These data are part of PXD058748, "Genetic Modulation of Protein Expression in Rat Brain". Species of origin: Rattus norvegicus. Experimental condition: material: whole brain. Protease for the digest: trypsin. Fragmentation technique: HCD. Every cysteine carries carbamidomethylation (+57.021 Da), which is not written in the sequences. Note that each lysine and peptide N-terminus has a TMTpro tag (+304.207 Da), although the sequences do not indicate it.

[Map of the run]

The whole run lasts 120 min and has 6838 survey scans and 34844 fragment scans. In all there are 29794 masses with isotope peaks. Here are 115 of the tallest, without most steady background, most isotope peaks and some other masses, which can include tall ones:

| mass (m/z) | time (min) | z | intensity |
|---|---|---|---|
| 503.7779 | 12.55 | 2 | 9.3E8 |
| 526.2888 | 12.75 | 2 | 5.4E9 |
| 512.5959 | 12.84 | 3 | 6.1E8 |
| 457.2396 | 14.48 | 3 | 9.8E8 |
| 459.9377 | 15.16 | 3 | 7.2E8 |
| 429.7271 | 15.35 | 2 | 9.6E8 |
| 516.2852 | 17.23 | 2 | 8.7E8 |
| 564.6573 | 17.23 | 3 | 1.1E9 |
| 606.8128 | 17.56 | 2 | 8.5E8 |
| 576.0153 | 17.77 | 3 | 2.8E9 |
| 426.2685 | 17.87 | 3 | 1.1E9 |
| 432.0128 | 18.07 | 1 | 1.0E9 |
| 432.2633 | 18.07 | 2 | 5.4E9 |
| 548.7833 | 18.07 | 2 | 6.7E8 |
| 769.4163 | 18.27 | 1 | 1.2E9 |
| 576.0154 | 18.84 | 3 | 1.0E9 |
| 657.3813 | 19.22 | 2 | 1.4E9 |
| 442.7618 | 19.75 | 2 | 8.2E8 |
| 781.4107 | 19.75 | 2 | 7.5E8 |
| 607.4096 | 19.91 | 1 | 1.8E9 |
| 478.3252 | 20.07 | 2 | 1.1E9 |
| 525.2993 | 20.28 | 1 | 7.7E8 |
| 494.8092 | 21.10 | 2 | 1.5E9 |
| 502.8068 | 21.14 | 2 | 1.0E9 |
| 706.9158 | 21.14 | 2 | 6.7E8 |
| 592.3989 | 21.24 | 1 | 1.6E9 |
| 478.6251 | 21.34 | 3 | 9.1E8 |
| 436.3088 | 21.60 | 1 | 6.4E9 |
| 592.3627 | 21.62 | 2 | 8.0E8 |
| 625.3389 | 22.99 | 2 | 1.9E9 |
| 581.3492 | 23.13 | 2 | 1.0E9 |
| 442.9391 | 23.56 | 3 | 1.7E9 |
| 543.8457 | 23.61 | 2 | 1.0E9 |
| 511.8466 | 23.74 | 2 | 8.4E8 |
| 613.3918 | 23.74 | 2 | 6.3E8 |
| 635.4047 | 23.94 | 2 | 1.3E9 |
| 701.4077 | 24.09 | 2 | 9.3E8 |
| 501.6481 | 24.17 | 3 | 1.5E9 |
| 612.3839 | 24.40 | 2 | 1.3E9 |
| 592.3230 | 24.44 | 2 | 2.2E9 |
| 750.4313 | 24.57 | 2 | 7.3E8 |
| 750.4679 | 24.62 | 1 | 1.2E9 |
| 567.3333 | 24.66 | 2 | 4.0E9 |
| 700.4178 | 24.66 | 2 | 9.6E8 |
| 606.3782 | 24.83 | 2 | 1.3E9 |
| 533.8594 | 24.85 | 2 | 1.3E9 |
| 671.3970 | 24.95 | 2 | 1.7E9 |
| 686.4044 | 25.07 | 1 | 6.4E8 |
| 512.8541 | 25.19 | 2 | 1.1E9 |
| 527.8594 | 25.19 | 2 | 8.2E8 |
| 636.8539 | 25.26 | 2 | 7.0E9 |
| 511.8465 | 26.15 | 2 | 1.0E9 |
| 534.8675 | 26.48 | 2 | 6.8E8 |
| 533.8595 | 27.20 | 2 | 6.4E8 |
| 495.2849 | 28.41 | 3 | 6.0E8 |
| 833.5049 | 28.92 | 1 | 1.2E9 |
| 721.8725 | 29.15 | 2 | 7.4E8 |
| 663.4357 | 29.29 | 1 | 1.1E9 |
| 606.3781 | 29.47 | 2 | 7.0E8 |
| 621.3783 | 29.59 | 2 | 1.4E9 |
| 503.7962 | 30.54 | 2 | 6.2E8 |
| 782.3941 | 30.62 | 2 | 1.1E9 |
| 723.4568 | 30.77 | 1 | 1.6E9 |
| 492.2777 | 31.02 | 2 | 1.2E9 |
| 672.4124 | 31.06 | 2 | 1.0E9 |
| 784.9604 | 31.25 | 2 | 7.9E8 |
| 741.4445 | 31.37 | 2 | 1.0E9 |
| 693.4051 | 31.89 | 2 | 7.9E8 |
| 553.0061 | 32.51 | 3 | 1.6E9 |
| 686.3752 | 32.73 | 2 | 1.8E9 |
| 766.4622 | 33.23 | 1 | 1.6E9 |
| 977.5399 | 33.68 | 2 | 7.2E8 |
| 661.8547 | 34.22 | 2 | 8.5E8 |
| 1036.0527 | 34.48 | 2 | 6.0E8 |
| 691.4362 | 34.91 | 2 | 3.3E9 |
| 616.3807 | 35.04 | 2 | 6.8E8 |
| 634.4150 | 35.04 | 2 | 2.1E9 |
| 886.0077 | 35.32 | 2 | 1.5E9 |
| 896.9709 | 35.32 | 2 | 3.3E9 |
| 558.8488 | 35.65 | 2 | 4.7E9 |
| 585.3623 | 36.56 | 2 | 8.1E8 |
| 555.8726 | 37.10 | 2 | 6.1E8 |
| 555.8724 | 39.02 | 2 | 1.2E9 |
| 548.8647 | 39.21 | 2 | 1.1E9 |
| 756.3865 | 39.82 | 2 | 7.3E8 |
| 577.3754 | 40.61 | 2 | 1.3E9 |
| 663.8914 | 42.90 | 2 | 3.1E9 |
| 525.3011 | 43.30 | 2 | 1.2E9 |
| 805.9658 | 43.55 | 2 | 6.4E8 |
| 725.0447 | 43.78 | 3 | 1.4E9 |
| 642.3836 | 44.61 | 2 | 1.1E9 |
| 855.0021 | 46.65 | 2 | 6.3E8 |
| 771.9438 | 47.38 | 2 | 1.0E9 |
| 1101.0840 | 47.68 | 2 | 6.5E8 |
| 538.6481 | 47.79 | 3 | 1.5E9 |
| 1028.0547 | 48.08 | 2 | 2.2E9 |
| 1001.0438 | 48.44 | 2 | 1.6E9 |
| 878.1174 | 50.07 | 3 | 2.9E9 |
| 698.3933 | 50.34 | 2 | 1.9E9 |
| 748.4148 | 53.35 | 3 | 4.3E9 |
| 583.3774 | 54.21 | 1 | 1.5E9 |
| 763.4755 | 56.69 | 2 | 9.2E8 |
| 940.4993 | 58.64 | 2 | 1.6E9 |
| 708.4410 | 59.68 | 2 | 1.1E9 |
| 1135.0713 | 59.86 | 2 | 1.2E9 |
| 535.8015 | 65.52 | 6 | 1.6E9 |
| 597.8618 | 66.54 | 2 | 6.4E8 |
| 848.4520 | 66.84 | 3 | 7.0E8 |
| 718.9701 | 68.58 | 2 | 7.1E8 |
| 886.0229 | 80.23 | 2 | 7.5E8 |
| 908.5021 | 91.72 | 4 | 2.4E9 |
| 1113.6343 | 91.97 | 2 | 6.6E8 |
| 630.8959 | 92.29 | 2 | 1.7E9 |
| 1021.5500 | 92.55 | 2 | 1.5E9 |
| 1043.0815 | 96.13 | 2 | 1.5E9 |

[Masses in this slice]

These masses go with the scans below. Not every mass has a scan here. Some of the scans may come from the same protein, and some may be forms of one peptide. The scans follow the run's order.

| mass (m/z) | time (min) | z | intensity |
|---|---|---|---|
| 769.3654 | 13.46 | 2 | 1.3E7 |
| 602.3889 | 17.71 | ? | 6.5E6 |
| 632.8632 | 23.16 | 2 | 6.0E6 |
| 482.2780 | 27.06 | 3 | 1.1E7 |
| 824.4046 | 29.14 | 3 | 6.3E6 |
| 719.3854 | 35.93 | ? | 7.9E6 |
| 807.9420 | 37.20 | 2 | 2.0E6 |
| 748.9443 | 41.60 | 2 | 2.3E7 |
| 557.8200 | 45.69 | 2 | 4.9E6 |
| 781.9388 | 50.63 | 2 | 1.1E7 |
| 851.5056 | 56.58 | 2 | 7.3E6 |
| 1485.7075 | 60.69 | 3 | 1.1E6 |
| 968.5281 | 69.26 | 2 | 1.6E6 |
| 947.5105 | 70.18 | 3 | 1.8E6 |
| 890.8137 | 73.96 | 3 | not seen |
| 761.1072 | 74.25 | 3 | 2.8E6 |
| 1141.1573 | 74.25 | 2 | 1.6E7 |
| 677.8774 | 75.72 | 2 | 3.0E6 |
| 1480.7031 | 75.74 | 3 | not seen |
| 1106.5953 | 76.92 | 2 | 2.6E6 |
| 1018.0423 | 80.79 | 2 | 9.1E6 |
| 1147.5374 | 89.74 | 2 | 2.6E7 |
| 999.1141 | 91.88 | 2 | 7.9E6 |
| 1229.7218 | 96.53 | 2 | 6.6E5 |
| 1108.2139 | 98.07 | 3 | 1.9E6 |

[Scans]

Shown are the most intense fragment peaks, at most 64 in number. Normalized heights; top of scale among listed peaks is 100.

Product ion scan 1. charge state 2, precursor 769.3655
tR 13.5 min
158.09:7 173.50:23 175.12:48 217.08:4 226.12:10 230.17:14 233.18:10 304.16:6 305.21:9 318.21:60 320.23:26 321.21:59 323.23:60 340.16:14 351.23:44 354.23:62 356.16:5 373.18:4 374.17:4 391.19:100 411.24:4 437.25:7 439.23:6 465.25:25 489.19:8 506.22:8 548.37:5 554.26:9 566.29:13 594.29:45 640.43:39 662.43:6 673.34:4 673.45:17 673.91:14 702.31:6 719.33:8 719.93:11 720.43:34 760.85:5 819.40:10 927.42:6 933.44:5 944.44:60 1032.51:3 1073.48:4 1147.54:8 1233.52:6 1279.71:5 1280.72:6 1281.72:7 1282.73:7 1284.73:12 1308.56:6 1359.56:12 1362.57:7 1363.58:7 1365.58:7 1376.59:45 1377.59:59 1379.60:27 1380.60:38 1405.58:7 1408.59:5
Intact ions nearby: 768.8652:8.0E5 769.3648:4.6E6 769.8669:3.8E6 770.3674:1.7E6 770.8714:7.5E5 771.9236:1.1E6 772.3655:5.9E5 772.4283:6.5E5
Match: CEPQNVDSER (firm)
Ion assignments: y1-NH3 at 158.09, y1 at 175.12, y2 at 304.16, tag ion at 305.21, int. PQN at 340.16, y3-H2O at 373.18, y3-NH3 at 374.17, y3 at 391.19, a1 at 437.25, int. PQNV at 439.23, b1 at 465.25, y4-NH3 at 489.19, y4 at 506.22, int. PQNVD at 554.26, a2 at 566.29, b2 at 594.29, y6-NH3 at 702.31, y6 at 719.33, parent-NH3 2+ at 760.85, b4 at 819.40, y8-NH3 at 927.42, b5 at 933.44, y8 at 944.44, b6 at 1032.51, y9 at 1073.48, b7 at 1147.54

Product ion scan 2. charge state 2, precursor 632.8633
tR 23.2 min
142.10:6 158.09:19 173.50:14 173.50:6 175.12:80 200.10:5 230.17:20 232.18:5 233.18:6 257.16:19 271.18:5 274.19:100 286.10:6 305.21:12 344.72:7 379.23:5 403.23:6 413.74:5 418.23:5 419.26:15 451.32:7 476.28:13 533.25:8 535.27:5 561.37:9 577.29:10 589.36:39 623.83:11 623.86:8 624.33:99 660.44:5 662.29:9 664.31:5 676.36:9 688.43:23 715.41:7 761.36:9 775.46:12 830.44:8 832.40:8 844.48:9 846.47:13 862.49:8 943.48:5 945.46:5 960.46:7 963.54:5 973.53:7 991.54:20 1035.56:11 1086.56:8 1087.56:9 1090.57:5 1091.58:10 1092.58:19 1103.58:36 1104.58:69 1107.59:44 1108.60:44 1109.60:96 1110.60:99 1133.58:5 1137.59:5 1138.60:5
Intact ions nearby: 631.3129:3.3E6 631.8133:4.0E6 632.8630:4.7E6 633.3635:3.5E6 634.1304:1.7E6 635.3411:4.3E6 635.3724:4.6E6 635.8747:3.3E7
Match: NGLVSSEVR (firm)
Ion assignments: y1-NH3 at 158.09, y1 at 175.12, y2-NH3 at 257.16, y2 at 274.19, tag ion at 305.21, y3 at 403.23, b1 at 419.26, b2 at 476.28, a3 at 561.37, y5 at 577.29, b3 at 589.36, parent-H2O 2+ at 623.86, a4 at 660.44, y6 at 676.36, b4 at 688.43, b5 at 775.46, b6-H2O at 844.48, y8 at 846.47, b6 at 862.49, a7 at 963.54, b7-H2O at 973.53, b7 at 991.54

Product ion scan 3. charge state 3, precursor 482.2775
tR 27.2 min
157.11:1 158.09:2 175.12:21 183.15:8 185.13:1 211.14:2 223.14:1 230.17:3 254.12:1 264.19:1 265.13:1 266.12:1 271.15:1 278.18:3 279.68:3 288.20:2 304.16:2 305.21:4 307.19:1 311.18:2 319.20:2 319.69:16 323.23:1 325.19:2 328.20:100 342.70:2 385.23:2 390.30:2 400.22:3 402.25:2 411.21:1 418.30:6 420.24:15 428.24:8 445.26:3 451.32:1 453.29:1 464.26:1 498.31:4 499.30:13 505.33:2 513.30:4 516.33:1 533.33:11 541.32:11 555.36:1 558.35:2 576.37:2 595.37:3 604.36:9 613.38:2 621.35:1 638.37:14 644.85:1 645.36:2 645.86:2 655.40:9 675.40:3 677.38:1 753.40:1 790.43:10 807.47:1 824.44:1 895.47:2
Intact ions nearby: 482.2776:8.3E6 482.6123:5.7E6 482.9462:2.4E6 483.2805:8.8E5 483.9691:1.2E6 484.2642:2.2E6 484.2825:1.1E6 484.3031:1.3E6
Match: DLAADPLNRR (firm)
Ion assignments: y1-H2O at 157.11, y1-NH3 at 158.09, y1 at 175.12, int. PL-CO at 183.15, int. LA at 185.13, int. PL at 211.14, y3 2+ at 223.14, int. NR at 271.15, y4 2+ at 279.68, tag ion at 305.21, y5-NH3 2+ at 319.69, int. PLN at 325.19, y5 2+ at 328.20, b1 at 420.24, y3-NH3 at 428.24, y3 at 445.26, a2 at 505.33, y9 2+ at 513.30, b2 at 533.33, y4-NH3 at 541.32, y4 at 558.35, a3 at 576.37, b3 at 604.36, y5-NH3 at 638.37, y5 at 655.40, b4 at 675.40, y6-NH3 at 753.40, b5 at 790.43, y7-NH3 at 824.44, y8-NH3 at 895.47

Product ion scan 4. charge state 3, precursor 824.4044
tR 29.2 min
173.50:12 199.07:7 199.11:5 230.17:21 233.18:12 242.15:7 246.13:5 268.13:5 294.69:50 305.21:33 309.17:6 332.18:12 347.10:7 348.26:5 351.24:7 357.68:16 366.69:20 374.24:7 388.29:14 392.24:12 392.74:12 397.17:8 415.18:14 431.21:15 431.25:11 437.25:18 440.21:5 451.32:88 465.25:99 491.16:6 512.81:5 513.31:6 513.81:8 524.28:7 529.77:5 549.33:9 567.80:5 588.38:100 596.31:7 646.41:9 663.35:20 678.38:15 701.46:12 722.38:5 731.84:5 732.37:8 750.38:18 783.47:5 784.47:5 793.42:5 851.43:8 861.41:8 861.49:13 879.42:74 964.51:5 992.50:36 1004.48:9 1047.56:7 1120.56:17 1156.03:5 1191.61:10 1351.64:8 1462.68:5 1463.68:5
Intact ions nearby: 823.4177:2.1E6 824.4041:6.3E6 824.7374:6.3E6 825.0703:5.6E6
Match: CPTSEIQCGSGECIHK (firm)
Ion assignments: int. PT at 199.11, int. IQ at 242.15, y2 2+ at 294.69, tag ion at 305.21, int. GEC at 347.10, y3 2+ at 351.24, int. PTSE at 415.18, y4 2+ at 431.25, a1 at 437.25, y1 at 451.32, b1 at 465.25, y6 2+ at 524.28, y7 2+ at 567.80, y2 at 588.38, y8 2+ at 596.31, b3 at 663.35, y3 at 701.46, a4 at 722.38, y10-NH3 2+ at 731.84, b4-H2O at 732.37, b4 at 750.38, a5 at 851.43, y12 2+ at 861.41, y4 at 861.49, b5 at 879.42, a6 at 964.51, b6 at 992.50, y6 at 1047.56, b7 at 1120.56, y8 at 1191.61, y9 at 1351.64, y10-NH3 at 1462.68, y10-NH3 M+1 at 1463.68

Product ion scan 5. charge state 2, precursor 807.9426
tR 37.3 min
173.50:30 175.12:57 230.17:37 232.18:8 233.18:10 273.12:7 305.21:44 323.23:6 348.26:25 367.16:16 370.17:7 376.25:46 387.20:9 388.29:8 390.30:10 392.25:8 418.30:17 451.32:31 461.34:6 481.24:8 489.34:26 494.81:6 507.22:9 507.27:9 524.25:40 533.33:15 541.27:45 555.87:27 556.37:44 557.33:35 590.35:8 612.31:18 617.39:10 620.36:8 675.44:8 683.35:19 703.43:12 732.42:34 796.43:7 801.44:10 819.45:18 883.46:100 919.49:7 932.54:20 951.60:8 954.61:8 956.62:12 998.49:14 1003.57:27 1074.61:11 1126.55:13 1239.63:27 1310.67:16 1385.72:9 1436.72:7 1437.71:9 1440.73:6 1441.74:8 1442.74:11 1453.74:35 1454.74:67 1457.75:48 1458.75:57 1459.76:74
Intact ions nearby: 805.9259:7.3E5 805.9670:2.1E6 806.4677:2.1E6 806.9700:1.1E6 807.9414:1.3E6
Match: ALQDSLAAPGPDR (firm)
Ion assignments: y1 at 175.12, y2-NH3 at 273.12, tag ion at 305.21, a1 at 348.26, int. PGPD at 367.16, y3-NH3 at 370.17, b1 at 376.25, y3 at 387.20, a2 at 461.34, b2 at 489.34, y5-NH3 at 524.25, y5 at 541.27, y6 at 612.31, b3 at 617.39, y7 at 683.35, b4 at 732.42, y8 at 796.43, b5-H2O at 801.44, b5 at 819.45, y9 at 883.46, b6 at 932.54, y10 at 998.49, b7 at 1003.57, b8 at 1074.61, y11 at 1126.55, y12 at 1239.63

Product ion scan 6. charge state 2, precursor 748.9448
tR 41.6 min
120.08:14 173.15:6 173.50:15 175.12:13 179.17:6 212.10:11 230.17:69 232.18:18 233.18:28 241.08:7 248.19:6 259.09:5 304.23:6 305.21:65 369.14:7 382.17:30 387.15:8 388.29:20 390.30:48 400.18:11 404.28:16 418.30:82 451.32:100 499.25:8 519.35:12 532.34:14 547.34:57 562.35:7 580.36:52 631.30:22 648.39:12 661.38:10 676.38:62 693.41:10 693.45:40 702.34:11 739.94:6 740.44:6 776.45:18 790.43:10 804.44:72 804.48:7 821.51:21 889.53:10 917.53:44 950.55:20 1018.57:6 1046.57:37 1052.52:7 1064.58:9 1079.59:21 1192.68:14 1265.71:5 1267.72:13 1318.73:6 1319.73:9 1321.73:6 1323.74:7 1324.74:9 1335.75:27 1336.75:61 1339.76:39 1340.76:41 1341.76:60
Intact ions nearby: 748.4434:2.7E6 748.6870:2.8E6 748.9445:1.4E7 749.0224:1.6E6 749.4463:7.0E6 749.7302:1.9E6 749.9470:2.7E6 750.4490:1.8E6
Match: LEEQLEK (firm)
Ion assignments: int. EE-H2O at 241.08, int. EE at 259.09, tag ion at 305.21, int. EEQ-H2O at 369.14, int. EEQ at 387.15, a1 at 390.30, b1 at 418.30, y1 at 451.32, a2 at 519.35, b2 at 547.34, y2-H2O at 562.35, y2 at 580.36, a3 at 648.39, b3 at 676.38, y3 at 693.45, parent-H2O 2+ at 739.94, parent-NH3 2+ at 740.44, a4 at 776.45, b4 at 804.44, y4-NH3 at 804.48, y4 at 821.51, a5 at 889.53, b5 at 917.53, y5 at 950.55, a6 at 1018.57, b6 at 1046.57, y6 at 1079.59

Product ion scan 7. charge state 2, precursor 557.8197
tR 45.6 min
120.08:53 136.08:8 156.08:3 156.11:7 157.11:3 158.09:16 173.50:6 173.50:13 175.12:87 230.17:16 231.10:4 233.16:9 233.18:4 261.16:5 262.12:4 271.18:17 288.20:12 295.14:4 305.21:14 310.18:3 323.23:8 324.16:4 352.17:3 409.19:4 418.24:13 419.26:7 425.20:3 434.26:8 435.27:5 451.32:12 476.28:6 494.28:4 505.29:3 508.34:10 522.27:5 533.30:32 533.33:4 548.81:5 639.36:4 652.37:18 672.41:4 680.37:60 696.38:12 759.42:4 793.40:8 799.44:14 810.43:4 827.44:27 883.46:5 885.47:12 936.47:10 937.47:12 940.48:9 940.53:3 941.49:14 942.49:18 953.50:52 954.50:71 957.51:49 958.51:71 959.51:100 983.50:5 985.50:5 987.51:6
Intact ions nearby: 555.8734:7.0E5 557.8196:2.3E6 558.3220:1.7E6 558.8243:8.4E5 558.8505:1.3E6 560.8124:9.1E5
Match: NGGFFLR (firm)
Ion assignments: imm F at 120.08, y1-H2O at 157.11, y1-NH3 at 158.09, y1 at 175.12, int. GGF at 262.12, y2-NH3 at 271.18, y2 at 288.20, tag ion at 305.21, int. GFF at 352.17, int. GGFF at 409.19, y3-NH3 at 418.24, b1 at 419.26, y3 at 435.27, b2 at 476.28, b3 at 533.30, parent-H2O 2+ at 548.81, y5 at 639.36, a4 at 652.37, b4 at 680.37, y6 at 696.38, a5 at 799.44, b5 at 827.44, b6 at 940.53

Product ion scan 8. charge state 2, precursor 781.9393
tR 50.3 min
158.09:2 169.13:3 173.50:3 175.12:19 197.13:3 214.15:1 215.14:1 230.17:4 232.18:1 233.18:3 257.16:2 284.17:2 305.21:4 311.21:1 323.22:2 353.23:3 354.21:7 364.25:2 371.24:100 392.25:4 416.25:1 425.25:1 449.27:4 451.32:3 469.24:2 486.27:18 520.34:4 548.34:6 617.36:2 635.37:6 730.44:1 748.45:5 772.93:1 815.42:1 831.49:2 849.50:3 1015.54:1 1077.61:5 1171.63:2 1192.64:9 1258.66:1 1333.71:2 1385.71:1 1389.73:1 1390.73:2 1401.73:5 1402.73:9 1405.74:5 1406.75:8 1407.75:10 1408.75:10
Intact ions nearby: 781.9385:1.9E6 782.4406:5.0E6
Match: SGVSITIDDPVR (firm)
Ion assignments: y1-NH3 at 158.09, int. PV-CO at 169.13, y1 at 175.12, int. PV at 197.13, int. IT at 215.14, y2-NH3 at 257.16, tag ion at 305.21, y3-H2O at 353.23, y3-NH3 at 354.21, a1 at 364.25, y3 at 371.24, b1 at 392.25, b2 at 449.27, y4-NH3 at 469.24, y4 at 486.27, a3 at 520.34, b3 at 548.34, b4-H2O at 617.36, b4 at 635.37, b5-H2O at 730.44, b5 at 748.45, parent-H2O 2+ at 772.93, y7 at 815.42, b6-H2O at 831.49, b6 at 849.50, y9 at 1015.54, b8 at 1077.61, y11 at 1171.63, b9 at 1192.64

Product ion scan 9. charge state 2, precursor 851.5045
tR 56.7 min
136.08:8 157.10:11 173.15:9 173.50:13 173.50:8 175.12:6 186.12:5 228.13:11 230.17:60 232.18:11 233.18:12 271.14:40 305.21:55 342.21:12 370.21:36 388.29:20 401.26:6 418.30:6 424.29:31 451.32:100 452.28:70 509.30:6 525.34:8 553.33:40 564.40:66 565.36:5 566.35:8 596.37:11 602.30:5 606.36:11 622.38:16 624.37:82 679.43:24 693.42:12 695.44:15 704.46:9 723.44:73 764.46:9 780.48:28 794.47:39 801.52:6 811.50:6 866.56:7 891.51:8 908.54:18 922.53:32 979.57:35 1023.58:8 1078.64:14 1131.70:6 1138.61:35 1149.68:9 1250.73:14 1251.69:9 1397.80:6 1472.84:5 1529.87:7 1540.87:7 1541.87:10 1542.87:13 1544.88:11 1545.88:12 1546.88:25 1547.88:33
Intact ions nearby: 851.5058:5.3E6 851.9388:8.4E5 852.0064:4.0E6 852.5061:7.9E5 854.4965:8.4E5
Match: FTAVAQTDLK (firm)
Ion assignments: tag ion at 305.21, int. AVAQ at 370.21, a1 at 424.29, y1 at 451.32, b1 at 452.28, a2 at 525.34, b2 at 553.33, y2 at 564.40, a3 at 596.37, b3-H2O at 606.36, b3 at 624.37, y3 at 679.43, a4 at 695.44, b4 at 723.44, y4 at 780.48, b5 at 794.47, y5-NH3 at 891.51, y5 at 908.54, b6 at 922.53, y6 at 979.57, b7 at 1023.58, y7 at 1078.64, b8 at 1138.61, y8 at 1149.68, y9 at 1250.73, b9 at 1251.69

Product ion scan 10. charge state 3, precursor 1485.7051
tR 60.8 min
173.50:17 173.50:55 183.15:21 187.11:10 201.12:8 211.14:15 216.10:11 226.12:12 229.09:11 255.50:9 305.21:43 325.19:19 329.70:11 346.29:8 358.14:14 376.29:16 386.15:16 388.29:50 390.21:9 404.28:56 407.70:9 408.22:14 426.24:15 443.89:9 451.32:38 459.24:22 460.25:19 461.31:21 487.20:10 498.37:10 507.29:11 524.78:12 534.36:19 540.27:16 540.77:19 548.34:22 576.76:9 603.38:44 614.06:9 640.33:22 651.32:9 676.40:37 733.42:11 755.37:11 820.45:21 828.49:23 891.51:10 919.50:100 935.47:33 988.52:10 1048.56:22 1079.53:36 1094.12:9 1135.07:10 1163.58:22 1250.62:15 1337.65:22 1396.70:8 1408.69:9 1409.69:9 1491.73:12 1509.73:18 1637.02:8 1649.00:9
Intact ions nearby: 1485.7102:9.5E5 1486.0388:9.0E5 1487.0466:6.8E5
Match: VGSQGSDLDSSATPINTVDVNNESSSEGFICPQCM[+15.9949]K (good)
Ion assignments: tag ion at 305.21, int. PIN at 325.19, int. NNE at 358.14, a1 at 376.29, int. CPQ at 386.15, b1 at 404.28, int. TPIN at 426.24, y1 at 451.32, b2 at 461.31, y2-CH4SO at 534.36, b3 at 548.34, int. PINTVD at 640.33, b4 at 676.40, b5 at 733.42, b6 at 820.45, y5-CH4SO at 919.50, b7 at 935.47, b8 at 1048.56, y6-CH4SO at 1079.53, b9 at 1163.58, b10 at 1250.62, b11 at 1337.65, y9-CH4SO at 1396.70, b12 at 1408.69, b12 M+1 at 1409.69, b13-H2O at 1491.73, b13 at 1509.73

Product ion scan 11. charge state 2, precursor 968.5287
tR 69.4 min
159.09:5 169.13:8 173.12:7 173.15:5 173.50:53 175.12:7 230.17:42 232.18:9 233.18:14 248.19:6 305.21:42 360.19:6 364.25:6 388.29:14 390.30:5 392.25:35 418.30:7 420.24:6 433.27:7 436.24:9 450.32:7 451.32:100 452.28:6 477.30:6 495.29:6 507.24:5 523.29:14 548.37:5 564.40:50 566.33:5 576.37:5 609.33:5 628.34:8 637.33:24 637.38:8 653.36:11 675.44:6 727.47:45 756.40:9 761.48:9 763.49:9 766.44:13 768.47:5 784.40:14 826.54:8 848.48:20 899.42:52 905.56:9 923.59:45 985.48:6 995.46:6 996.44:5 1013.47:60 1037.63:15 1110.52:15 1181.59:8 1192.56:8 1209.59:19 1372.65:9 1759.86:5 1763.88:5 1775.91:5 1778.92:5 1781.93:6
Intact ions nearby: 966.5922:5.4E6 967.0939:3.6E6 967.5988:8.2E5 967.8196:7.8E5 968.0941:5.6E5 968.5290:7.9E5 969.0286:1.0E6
Match: SMNFDNPVYLK (firm)
Ion assignments: tag ion at 305.21, int. PVY at 360.19, a1 at 364.25, b1 at 392.25, y1 at 451.32, a2 at 495.29, b2 at 523.29, y2 at 564.40, a3 at 609.33, b3 at 637.33, y3 at 727.47, a4 at 756.40, b4 at 784.40, y4 at 826.54, b5 at 899.42, y5 at 923.59, a6 at 985.48, b6-H2O at 995.46, b6-NH3 at 996.44, b6 at 1013.47, y6 at 1037.63, b7 at 1110.52, a8 at 1181.59, b8-NH3 at 1192.56, b8 at 1209.59, b9 at 1372.65

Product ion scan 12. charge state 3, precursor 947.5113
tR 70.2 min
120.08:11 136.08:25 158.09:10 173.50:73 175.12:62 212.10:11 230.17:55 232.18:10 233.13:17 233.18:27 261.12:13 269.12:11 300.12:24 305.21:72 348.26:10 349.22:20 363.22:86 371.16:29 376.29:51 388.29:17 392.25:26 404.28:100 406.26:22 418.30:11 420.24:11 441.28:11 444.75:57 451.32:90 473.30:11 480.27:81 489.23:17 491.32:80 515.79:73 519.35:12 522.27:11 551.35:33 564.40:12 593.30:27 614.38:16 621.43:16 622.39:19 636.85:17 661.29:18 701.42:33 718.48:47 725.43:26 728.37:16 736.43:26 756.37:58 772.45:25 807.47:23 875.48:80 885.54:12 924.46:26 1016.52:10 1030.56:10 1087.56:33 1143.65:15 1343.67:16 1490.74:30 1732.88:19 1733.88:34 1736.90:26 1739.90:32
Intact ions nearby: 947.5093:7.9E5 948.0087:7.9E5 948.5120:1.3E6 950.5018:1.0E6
Match: SVPHYAAIEPNGNGLMIASYK (firm)
Ion assignments: imm Y at 136.08, int. PNG at 269.12, tag ion at 305.21, b4 2+ at 363.22, b1 at 392.25, b5 2+ at 444.75, y1 at 451.32, b2-H2O at 473.30, b6 2+ at 480.27, b2 at 491.32, b7 2+ at 515.79, y2 at 614.38, b9 2+ at 636.85, y3 at 701.42, b4 at 725.43, y4 at 772.45, y5 at 885.54, b7 at 1030.56, b8 at 1143.65

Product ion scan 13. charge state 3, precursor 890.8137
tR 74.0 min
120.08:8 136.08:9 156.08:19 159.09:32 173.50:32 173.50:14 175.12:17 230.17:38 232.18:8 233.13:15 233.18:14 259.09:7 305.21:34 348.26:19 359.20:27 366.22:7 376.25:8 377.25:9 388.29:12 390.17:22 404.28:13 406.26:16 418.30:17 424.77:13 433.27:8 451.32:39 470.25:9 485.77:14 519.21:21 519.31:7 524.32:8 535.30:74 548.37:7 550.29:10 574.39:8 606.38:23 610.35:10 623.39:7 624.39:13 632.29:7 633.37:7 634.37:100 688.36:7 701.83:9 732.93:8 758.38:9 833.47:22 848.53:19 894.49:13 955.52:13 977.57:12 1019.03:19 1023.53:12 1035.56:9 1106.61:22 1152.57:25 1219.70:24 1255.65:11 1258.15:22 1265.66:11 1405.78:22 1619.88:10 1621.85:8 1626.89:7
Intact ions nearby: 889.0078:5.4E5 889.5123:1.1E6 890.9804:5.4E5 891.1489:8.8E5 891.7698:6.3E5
Match: TEVPYEELWLEEGKPSR (firm)
Ion assignments: imm Y at 136.08, imm W at 159.09, y1 at 175.12, int. EE at 259.09, tag ion at 305.21, y3 at 359.20, int. PYE at 390.17, b1 at 406.26, y5 2+ at 424.77, int. PYEE at 519.21, b2 at 535.30, a3 at 606.38, y8 2+ at 610.35, int. PYEEL at 632.29, b3 at 634.37, y5 at 848.53, b5 at 894.49, y6 at 977.57, y14 2+ at 1019.03, b6 at 1023.53, y7 at 1106.61, b7 at 1152.57, y8 at 1219.70, b8 at 1265.66, y9 at 1405.78

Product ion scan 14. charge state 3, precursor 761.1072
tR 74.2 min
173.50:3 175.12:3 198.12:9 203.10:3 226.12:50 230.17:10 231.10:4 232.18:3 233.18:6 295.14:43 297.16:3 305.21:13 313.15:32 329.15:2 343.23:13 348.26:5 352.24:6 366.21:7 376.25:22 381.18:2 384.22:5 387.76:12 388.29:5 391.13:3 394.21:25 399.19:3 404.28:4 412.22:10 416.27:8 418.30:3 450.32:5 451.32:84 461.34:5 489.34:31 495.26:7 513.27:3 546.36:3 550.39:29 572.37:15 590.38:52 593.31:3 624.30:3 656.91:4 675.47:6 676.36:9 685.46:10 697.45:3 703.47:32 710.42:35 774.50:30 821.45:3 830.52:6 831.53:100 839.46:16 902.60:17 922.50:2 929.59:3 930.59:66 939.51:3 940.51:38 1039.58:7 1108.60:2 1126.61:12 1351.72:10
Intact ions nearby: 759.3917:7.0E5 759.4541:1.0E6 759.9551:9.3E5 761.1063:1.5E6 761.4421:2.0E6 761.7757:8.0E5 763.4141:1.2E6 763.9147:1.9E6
Match: AITIAGVPQSVTECVK (firm)
Ion assignments: int. PQ-CO at 198.12, int. TE-CO at 203.10, int. PQ at 226.12, int. TE at 231.10, int. PQS-H2O at 295.14, tag ion at 305.21, int. PQS at 313.15, a1 at 348.26, b1 at 376.25, int. TEC at 391.13, int. VPQS at 412.22, y1 at 451.32, a2 at 461.34, b2 at 489.34, int. PQSVT at 513.27, y2 at 550.39, b3-H2O at 572.37, b3 at 590.38, a4 at 675.47, y9 2+ at 676.36, b4-H2O at 685.46, b4 at 703.47, y3 at 710.42, b5 at 774.50, y4-H2O at 821.45, b6 at 831.53, y4 at 839.46, a7 at 902.60, y5-H2O at 922.50, b7 at 930.59, y5 at 940.51, y6 at 1039.58, y7-H2O at 1108.60, y7 at 1126.61, y9 at 1351.72

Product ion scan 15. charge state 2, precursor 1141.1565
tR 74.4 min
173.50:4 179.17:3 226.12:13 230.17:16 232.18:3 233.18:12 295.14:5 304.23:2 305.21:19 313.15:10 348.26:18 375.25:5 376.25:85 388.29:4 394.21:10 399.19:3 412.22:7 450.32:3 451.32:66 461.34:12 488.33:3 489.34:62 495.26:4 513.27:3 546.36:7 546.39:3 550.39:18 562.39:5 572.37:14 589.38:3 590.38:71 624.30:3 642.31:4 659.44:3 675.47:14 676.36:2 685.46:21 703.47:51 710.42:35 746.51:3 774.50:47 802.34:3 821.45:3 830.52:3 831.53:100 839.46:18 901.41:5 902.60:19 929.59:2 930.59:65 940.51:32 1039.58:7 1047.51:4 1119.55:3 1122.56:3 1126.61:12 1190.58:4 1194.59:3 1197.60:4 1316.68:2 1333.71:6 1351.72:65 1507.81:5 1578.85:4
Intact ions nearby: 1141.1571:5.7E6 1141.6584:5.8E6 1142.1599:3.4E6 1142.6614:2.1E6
Same neutral mass as scan 14, at another charge and at about the same time. The peaks in common include scan 14's y2, y3, y4, y5, y6, y7, y9 and y9 2+.
Match: AITIAGVPQSVTECVK (firm)
Ion assignments: int. PQ at 226.12, int. PQS-H2O at 295.14, tag ion at 305.21, int. PQS at 313.15, a1 at 348.26, b1 at 376.25, int. VPQS at 412.22, y1 at 451.32, a2 at 461.34, b2 at 489.34, int. PQSVT at 513.27, y2 at 550.39, a3 at 562.39, b3-H2O at 572.37, b3 at 590.38, int. PQSVTE at 642.31, a4 at 675.47, y9 2+ at 676.36, b4-H2O at 685.46, b4 at 703.47, y3 at 710.42, a5 at 746.51, b5 at 774.50, y4-H2O at 821.45, b6 at 831.53, y4 at 839.46, a7 at 902.60, b7 at 930.59, y5 at 940.51, y6 at 1039.58, y7 at 1126.61, y9-H2O at 1333.71, y9 at 1351.72, y11 at 1507.81, y12 at 1578.85

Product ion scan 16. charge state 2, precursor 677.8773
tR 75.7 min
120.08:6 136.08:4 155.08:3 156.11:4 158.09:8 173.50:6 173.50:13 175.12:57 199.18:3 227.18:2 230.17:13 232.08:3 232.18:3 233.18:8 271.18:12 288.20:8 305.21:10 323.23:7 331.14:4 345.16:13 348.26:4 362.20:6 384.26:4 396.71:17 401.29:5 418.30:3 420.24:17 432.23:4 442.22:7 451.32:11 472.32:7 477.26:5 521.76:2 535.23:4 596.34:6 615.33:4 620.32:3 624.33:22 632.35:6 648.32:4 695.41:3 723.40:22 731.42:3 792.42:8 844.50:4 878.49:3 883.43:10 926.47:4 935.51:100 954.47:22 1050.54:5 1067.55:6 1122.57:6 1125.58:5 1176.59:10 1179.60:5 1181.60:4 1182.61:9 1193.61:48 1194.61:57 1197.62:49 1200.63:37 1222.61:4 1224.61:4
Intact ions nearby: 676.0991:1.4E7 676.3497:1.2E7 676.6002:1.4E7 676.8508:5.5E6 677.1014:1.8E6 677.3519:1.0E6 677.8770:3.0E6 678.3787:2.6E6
Match: DGFVCALLR (firm)
Ion assignments: imm F at 120.08, y1-NH3 at 158.09, y1 at 175.12, int. LL-CO at 199.18, int. LL at 227.18, int. CA at 232.08, y2-NH3 at 271.18, y2 at 288.20, tag ion at 305.21, int. VCA at 331.14, int. CAL at 345.16, y3-NH3 at 384.26, y3 at 401.29, b1 at 420.24, y4 at 472.32, b2 at 477.26, a3 at 596.34, y5-NH3 at 615.33, b3 at 624.33, y5 at 632.35, a4 at 695.41, b4 at 723.40, y6 at 731.42, y7 at 878.49, b5 at 883.43, a6 at 926.47, y8 at 935.51, b6 at 954.47, b7 at 1067.55

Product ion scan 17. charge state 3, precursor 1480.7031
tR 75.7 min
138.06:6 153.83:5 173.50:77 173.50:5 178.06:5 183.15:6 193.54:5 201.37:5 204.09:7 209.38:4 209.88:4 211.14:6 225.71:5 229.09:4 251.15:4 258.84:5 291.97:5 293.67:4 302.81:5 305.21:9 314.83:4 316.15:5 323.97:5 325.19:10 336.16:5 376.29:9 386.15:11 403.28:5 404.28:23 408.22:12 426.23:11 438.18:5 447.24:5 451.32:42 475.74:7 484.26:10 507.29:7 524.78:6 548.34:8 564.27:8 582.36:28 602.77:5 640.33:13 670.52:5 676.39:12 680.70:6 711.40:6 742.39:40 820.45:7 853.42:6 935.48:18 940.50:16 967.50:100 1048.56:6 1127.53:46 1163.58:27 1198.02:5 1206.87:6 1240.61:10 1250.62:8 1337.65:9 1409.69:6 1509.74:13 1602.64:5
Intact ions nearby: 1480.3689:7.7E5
Match: VGSQGSDLDSSATPINTVDVNNESSSEGFICPQCMK with an M+1 precursor (good)
Ion assignments: int. PI-CO at 183.15, int. PI at 211.14, int. NN at 229.09, tag ion at 305.21, int. SDL at 316.15, int. PIN at 325.19, a1 at 376.29, int. CPQ at 386.15, b1 at 404.28, int. TPIN at 426.23, y1 at 451.32, y5-NH3 2+ at 475.74, y5 2+ at 484.26, b3 at 548.34, y6 2+ at 564.27, y2 at 582.36, int. PINTVD at 640.33, b4 at 676.39, y3 at 742.39, b6 at 820.45, y4-NH3 at 853.42, b7 at 935.48, y5 at 967.50, b8 at 1048.56, y6 at 1127.53, b9 at 1163.58, y7 at 1240.61, b10 at 1250.62, b11 at 1337.65, b13 at 1509.74

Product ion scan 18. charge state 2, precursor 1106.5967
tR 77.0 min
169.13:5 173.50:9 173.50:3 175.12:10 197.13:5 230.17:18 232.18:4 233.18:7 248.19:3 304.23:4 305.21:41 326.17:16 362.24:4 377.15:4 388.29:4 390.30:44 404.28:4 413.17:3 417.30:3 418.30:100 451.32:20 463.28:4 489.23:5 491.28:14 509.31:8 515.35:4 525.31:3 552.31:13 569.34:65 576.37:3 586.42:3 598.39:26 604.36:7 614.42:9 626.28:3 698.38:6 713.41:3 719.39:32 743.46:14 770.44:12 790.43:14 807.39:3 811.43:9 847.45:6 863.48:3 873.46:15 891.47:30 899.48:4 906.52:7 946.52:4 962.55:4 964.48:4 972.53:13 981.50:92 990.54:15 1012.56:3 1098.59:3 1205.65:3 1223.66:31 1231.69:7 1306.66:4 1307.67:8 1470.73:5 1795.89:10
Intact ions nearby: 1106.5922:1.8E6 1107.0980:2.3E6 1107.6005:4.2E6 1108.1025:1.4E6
Match: LPVEYPLDPGEEPPTVR (firm)
Ion assignments: int. PV-CO at 169.13, y1 at 175.12, int. PV at 197.13, tag ion at 305.21, int. PVE at 326.17, a1 at 390.30, int. PGEE at 413.17, b1 at 418.30, int. PVEY at 489.23, b2 at 515.35, y5-NH3 at 552.31, y5 at 569.34, a3 at 586.42, b3 at 614.42, y6 at 698.38, b4 at 743.46, b5 at 906.52, y9 at 981.50, b8 at 1231.69, y12 at 1306.66
Further peaks fit a co-eluting peptide: GELDATVPNLEGDFK, charge 2, m/z 1107.10; its peaks: y1 at 451.32, b2 at 491.28, y2 at 598.39, b3 at 604.36, y3 at 713.41, b4 at 719.39, y4 at 770.44, b5 at 790.43, b6 at 891.47, y5 at 899.48, b7 at 990.54, y6 at 1012.56, y8 at 1223.66

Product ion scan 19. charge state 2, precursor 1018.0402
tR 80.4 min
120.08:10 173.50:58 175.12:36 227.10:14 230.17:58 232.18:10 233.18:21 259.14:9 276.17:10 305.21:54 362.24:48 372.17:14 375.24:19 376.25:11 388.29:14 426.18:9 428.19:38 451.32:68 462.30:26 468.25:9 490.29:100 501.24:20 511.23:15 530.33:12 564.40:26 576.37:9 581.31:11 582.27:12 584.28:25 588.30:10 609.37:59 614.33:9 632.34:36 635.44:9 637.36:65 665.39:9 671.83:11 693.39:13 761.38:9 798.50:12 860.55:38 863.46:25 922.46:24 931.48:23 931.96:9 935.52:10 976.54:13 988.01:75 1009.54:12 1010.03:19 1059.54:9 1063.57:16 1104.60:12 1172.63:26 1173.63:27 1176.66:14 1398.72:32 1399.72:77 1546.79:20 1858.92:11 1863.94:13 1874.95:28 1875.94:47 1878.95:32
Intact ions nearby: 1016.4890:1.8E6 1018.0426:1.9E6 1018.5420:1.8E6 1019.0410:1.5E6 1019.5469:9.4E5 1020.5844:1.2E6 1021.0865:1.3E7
Match: GQFPELQGLEQEVTR (firm)
Ion assignments: imm F at 120.08, y1 at 175.12, y2-NH3 at 259.14, y2 at 276.17, tag ion at 305.21, b1 at 362.24, y3 at 375.24, a2 at 462.30, int. PELQ at 468.25, b2 at 490.29, a3 at 609.37, y5-H2O at 614.33, y5 at 632.34, b3 at 637.36, y6 at 761.38, b5 at 863.46, y8 at 931.48, b6 at 976.54, parent-NH3 2+ at 1009.54, parent-NH3 2+ M+1 at 1010.03, y9 at 1059.54, b7 at 1104.60, y10 at 1172.63, y10 M+1 at 1173.63, y12 at 1398.72

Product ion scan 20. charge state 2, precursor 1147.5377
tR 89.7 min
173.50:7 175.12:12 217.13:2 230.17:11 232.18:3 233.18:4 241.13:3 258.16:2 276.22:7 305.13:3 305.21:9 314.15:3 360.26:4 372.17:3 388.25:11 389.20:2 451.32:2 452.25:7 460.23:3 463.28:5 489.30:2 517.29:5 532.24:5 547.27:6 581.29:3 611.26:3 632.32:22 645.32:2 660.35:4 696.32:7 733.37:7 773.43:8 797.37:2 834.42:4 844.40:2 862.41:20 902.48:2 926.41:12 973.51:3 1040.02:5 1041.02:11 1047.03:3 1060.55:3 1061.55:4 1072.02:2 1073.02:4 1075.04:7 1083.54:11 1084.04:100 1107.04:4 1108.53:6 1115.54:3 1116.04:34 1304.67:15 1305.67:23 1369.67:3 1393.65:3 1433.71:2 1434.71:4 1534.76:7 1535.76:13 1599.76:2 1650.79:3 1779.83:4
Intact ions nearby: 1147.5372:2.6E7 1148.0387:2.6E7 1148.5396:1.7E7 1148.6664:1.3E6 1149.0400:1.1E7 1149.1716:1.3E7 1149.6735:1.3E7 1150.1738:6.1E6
Match: M[+15.9949]EDTEPFSAELLSAMM[+15.9949]R (fair); else M[+15.9949]EDTEPFSAELLSAM[+15.9949]MR (speculative)
Too few site-determining ions to place the modification firmly.
Ion assignments (best match): y1 at 175.12, y2-CH4SO at 258.16, y2-NH3 at 305.13, tag ion at 305.21, y3-CH4SO at 389.20, b1 at 452.25, y4-CH4SO at 460.23, b2-CH4SO at 517.29, y5-CH4SO at 547.27, b2 at 581.29, y5 at 611.26, b3-CH4SO at 632.32, y6-CH4SO at 660.35, b3 at 696.32, b4-CH4SO at 733.37, y7-CH4SO at 773.43, b4 at 797.37, b5-CH4SO at 862.41, y8-CH4SO at 902.48, b5 at 926.41, y9-CH4SO at 973.51, y10-CH4SO at 1060.55, y10-CH4SO M+1 at 1061.55, parent-CH4SO 2+ at 1115.54, y12-CH4SO at 1304.67, y12-CH4SO M+1 at 1305.67, b10-CH4SO at 1393.65, y13-CH4SO at 1433.71, y14-CH4SO at 1534.76

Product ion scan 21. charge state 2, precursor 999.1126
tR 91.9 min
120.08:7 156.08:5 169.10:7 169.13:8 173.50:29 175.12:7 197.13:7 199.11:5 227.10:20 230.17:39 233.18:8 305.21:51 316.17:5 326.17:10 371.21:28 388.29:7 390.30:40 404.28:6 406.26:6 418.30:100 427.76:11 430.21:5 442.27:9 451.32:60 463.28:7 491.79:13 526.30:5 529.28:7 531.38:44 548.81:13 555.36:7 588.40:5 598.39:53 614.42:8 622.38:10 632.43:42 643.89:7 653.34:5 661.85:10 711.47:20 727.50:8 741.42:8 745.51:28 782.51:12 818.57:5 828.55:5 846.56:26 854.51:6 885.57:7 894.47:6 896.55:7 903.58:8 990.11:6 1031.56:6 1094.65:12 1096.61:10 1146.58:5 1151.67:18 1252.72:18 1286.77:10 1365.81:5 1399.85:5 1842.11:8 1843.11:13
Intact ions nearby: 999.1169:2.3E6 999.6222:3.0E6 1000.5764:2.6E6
Match: IITLTGPTNAIFK (good)
Ion assignments: imm F at 120.08, int. PT at 199.11, tag ion at 305.21, a1 at 390.30, b1 at 418.30, y1 at 451.32, b2 at 531.38, y2 at 598.39, b3-H2O at 614.42, b3 at 632.43, y3 at 711.47, b4-H2O at 727.50, b4 at 745.51, y4 at 782.51, a5 at 818.57, b5-H2O at 828.55, b5 at 846.56, b6-H2O at 885.57, y5 at 896.55, b6 at 903.58, parent-H2O 2+ at 990.11, y7 at 1094.65, y8 at 1151.67, y9 at 1252.72, b10 at 1286.77, y10 at 1365.81, b11 at 1399.85

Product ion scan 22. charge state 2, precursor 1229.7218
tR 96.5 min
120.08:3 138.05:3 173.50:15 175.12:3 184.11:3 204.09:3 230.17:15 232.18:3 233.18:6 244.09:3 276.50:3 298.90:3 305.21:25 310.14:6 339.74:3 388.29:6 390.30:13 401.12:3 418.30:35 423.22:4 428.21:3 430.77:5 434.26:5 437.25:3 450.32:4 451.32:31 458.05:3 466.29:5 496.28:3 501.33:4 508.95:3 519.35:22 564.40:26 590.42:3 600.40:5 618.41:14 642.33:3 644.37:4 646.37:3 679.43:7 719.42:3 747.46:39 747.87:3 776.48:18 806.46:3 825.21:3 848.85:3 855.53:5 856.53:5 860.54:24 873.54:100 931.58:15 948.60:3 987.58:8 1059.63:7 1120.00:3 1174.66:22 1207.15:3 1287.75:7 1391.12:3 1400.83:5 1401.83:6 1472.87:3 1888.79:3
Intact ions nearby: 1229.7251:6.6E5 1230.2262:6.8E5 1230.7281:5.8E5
Match: LTVELAQDLLANPPDLK (firm)
Ion assignments: int. QD at 244.09, tag ion at 305.21, int. PPD at 310.14, a1 at 390.30, b1 at 418.30, int. PPDL at 423.22, int. LAQD at 428.21, y1 at 451.32, b2-H2O at 501.33, b2 at 519.35, y2 at 564.40, a3 at 590.42, b3-H2O at 600.40, b3 at 618.41, y3 at 679.43, b4 at 747.46, y4 at 776.48, y5-H2O at 855.53, y5-H2O M+1 at 856.53, b5 at 860.54, y5 at 873.54, b6 at 931.58, y6 at 987.58, b7 at 1059.63, b8 at 1174.66, b9 at 1287.75, b10 at 1400.83, b10 M+1 at 1401.83

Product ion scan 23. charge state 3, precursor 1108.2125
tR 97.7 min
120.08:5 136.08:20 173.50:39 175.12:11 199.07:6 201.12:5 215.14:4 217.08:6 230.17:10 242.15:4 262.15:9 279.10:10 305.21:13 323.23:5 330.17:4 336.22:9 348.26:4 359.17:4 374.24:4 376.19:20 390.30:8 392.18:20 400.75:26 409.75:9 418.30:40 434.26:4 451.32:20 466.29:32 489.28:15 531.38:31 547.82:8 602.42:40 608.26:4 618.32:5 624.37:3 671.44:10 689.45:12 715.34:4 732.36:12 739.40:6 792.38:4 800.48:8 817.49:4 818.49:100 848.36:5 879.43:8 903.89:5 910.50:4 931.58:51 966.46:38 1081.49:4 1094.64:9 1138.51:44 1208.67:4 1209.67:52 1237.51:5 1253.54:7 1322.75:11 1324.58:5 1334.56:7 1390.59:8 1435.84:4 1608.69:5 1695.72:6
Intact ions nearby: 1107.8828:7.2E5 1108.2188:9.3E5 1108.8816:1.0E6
Match: LLASEIYDILQSSNM[+15.9949]ADGDSFNEINSR (firm)
Ion assignments: imm F at 120.08, imm Y at 136.08, y1 at 175.12, int. SE-H2O at 199.07, int. SE at 217.08, int. LQ at 242.15, y2 at 262.15, int. YD at 279.10, tag ion at 305.21, int. SEI at 330.17, y3-NH3 at 359.17, y3 at 376.19, a1 at 390.30, int. IYD at 392.18, b1 at 418.30, y4 at 489.28, b2 at 531.38, b3 at 602.42, y5 at 618.32, b4-H2O at 671.44, b4 at 689.45, y6-NH3 at 715.34, y6 at 732.36, b5-H2O at 800.48, b5 at 818.49, y7 at 879.43, b6 at 931.58, y8 at 966.46, y9 at 1081.49, b7 at 1094.64, y10 at 1138.51, b8 at 1209.67, y11 at 1253.54, b9 at 1322.75, y12 at 1324.58, b10 at 1435.84, y15-CH4SO at 1608.69, y16-CH4SO at 1695.72

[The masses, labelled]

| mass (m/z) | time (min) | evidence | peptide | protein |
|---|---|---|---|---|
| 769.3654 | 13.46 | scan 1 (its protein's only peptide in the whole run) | CEPQNVDSER | Brinp1 (rests on one peptide) |
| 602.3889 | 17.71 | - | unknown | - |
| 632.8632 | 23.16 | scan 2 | NGLVSSEVR | Tmem106b |
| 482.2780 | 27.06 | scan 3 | DLAADPLNRR | Armc1 |
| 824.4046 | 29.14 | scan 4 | CPTSEIQCGSGECIHK | Vldlr |
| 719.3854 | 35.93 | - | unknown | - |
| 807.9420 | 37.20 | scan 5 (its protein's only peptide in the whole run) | ALQDSLAAPGPDR | Mast4 (rests on one peptide) |
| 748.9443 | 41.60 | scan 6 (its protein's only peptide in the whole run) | LEEQLEK | Cit (rests on one peptide) |
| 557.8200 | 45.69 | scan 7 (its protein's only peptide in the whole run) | NGGFFLR | Fgf2 (rests on one peptide) |
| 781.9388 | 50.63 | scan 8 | SGVSITIDDPVR | Acin1 |
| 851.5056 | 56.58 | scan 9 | FTAVAQTDLK | Serpine2 |
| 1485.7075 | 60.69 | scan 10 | VGSQGSDLDSSATPINTVDVNNESSSEGFICPQCM[+15.9949]K | a variant or close relative of Eea1 |
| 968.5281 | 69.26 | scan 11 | SMNFDNPVYLK | Vldlr |
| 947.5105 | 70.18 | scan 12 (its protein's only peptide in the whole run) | SVPHYAAIEPNGNGLMIASYK | Nudcd1 (rests on one peptide) |
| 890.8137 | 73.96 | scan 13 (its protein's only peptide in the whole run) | TEVPYEELWLEEGKPSR | Garem1 (rests on one peptide) |
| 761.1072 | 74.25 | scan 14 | AITIAGVPQSVTECVK | Pcbp1 |
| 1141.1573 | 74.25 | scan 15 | AITIAGVPQSVTECVK | Pcbp1 |
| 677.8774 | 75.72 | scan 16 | DGFVCALLR | Them6 |
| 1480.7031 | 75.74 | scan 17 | VGSQGSDLDSSATPINTVDVNNESSSEGFICPQCMK with an M+1 precursor | a variant or close relative of Eea1 |
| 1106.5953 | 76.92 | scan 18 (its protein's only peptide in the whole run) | LPVEYPLDPGEEPPTVR | Frmd4a (rests on one peptide) |
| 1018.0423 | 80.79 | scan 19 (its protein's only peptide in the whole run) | GQFPELQGLEQEVTR | Ripor1 (rests on one peptide) |
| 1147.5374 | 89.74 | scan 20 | M[+15.9949]EDTEPFSAELLSAMM[+15.9949]R (site uncertain) | Gnao1 |
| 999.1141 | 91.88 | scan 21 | IITLTGPTNAIFK | Pcbp1 |
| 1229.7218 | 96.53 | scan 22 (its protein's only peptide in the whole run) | LTVELAQDLLANPPDLK | Zswim8 (rests on one peptide) |
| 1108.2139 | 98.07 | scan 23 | LLASEIYDILQSSNM[+15.9949]ADGDSFNEINSR | Armc1 |

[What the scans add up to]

- Scans 3 and 23: 2 peptides of Armadillo repeat-containing protein 1 (Armc1, A0A9K3Y717). These scans cover residues 23-32 and 101-127 of its 282 residues.
- Scans 4 and 11: 2 peptides of Very low-density lipoprotein receptor (Vldlr, P98166). These scans cover residues 239-254 and 829-839 of its 873 residues.
- Scans 14, 15 and 21: 2 peptides of Poly(rC) binding protein 1 (Pcbp1, A0A8I6AH91). These scans cover residues 58-70 and 145-160 of its 356 residues.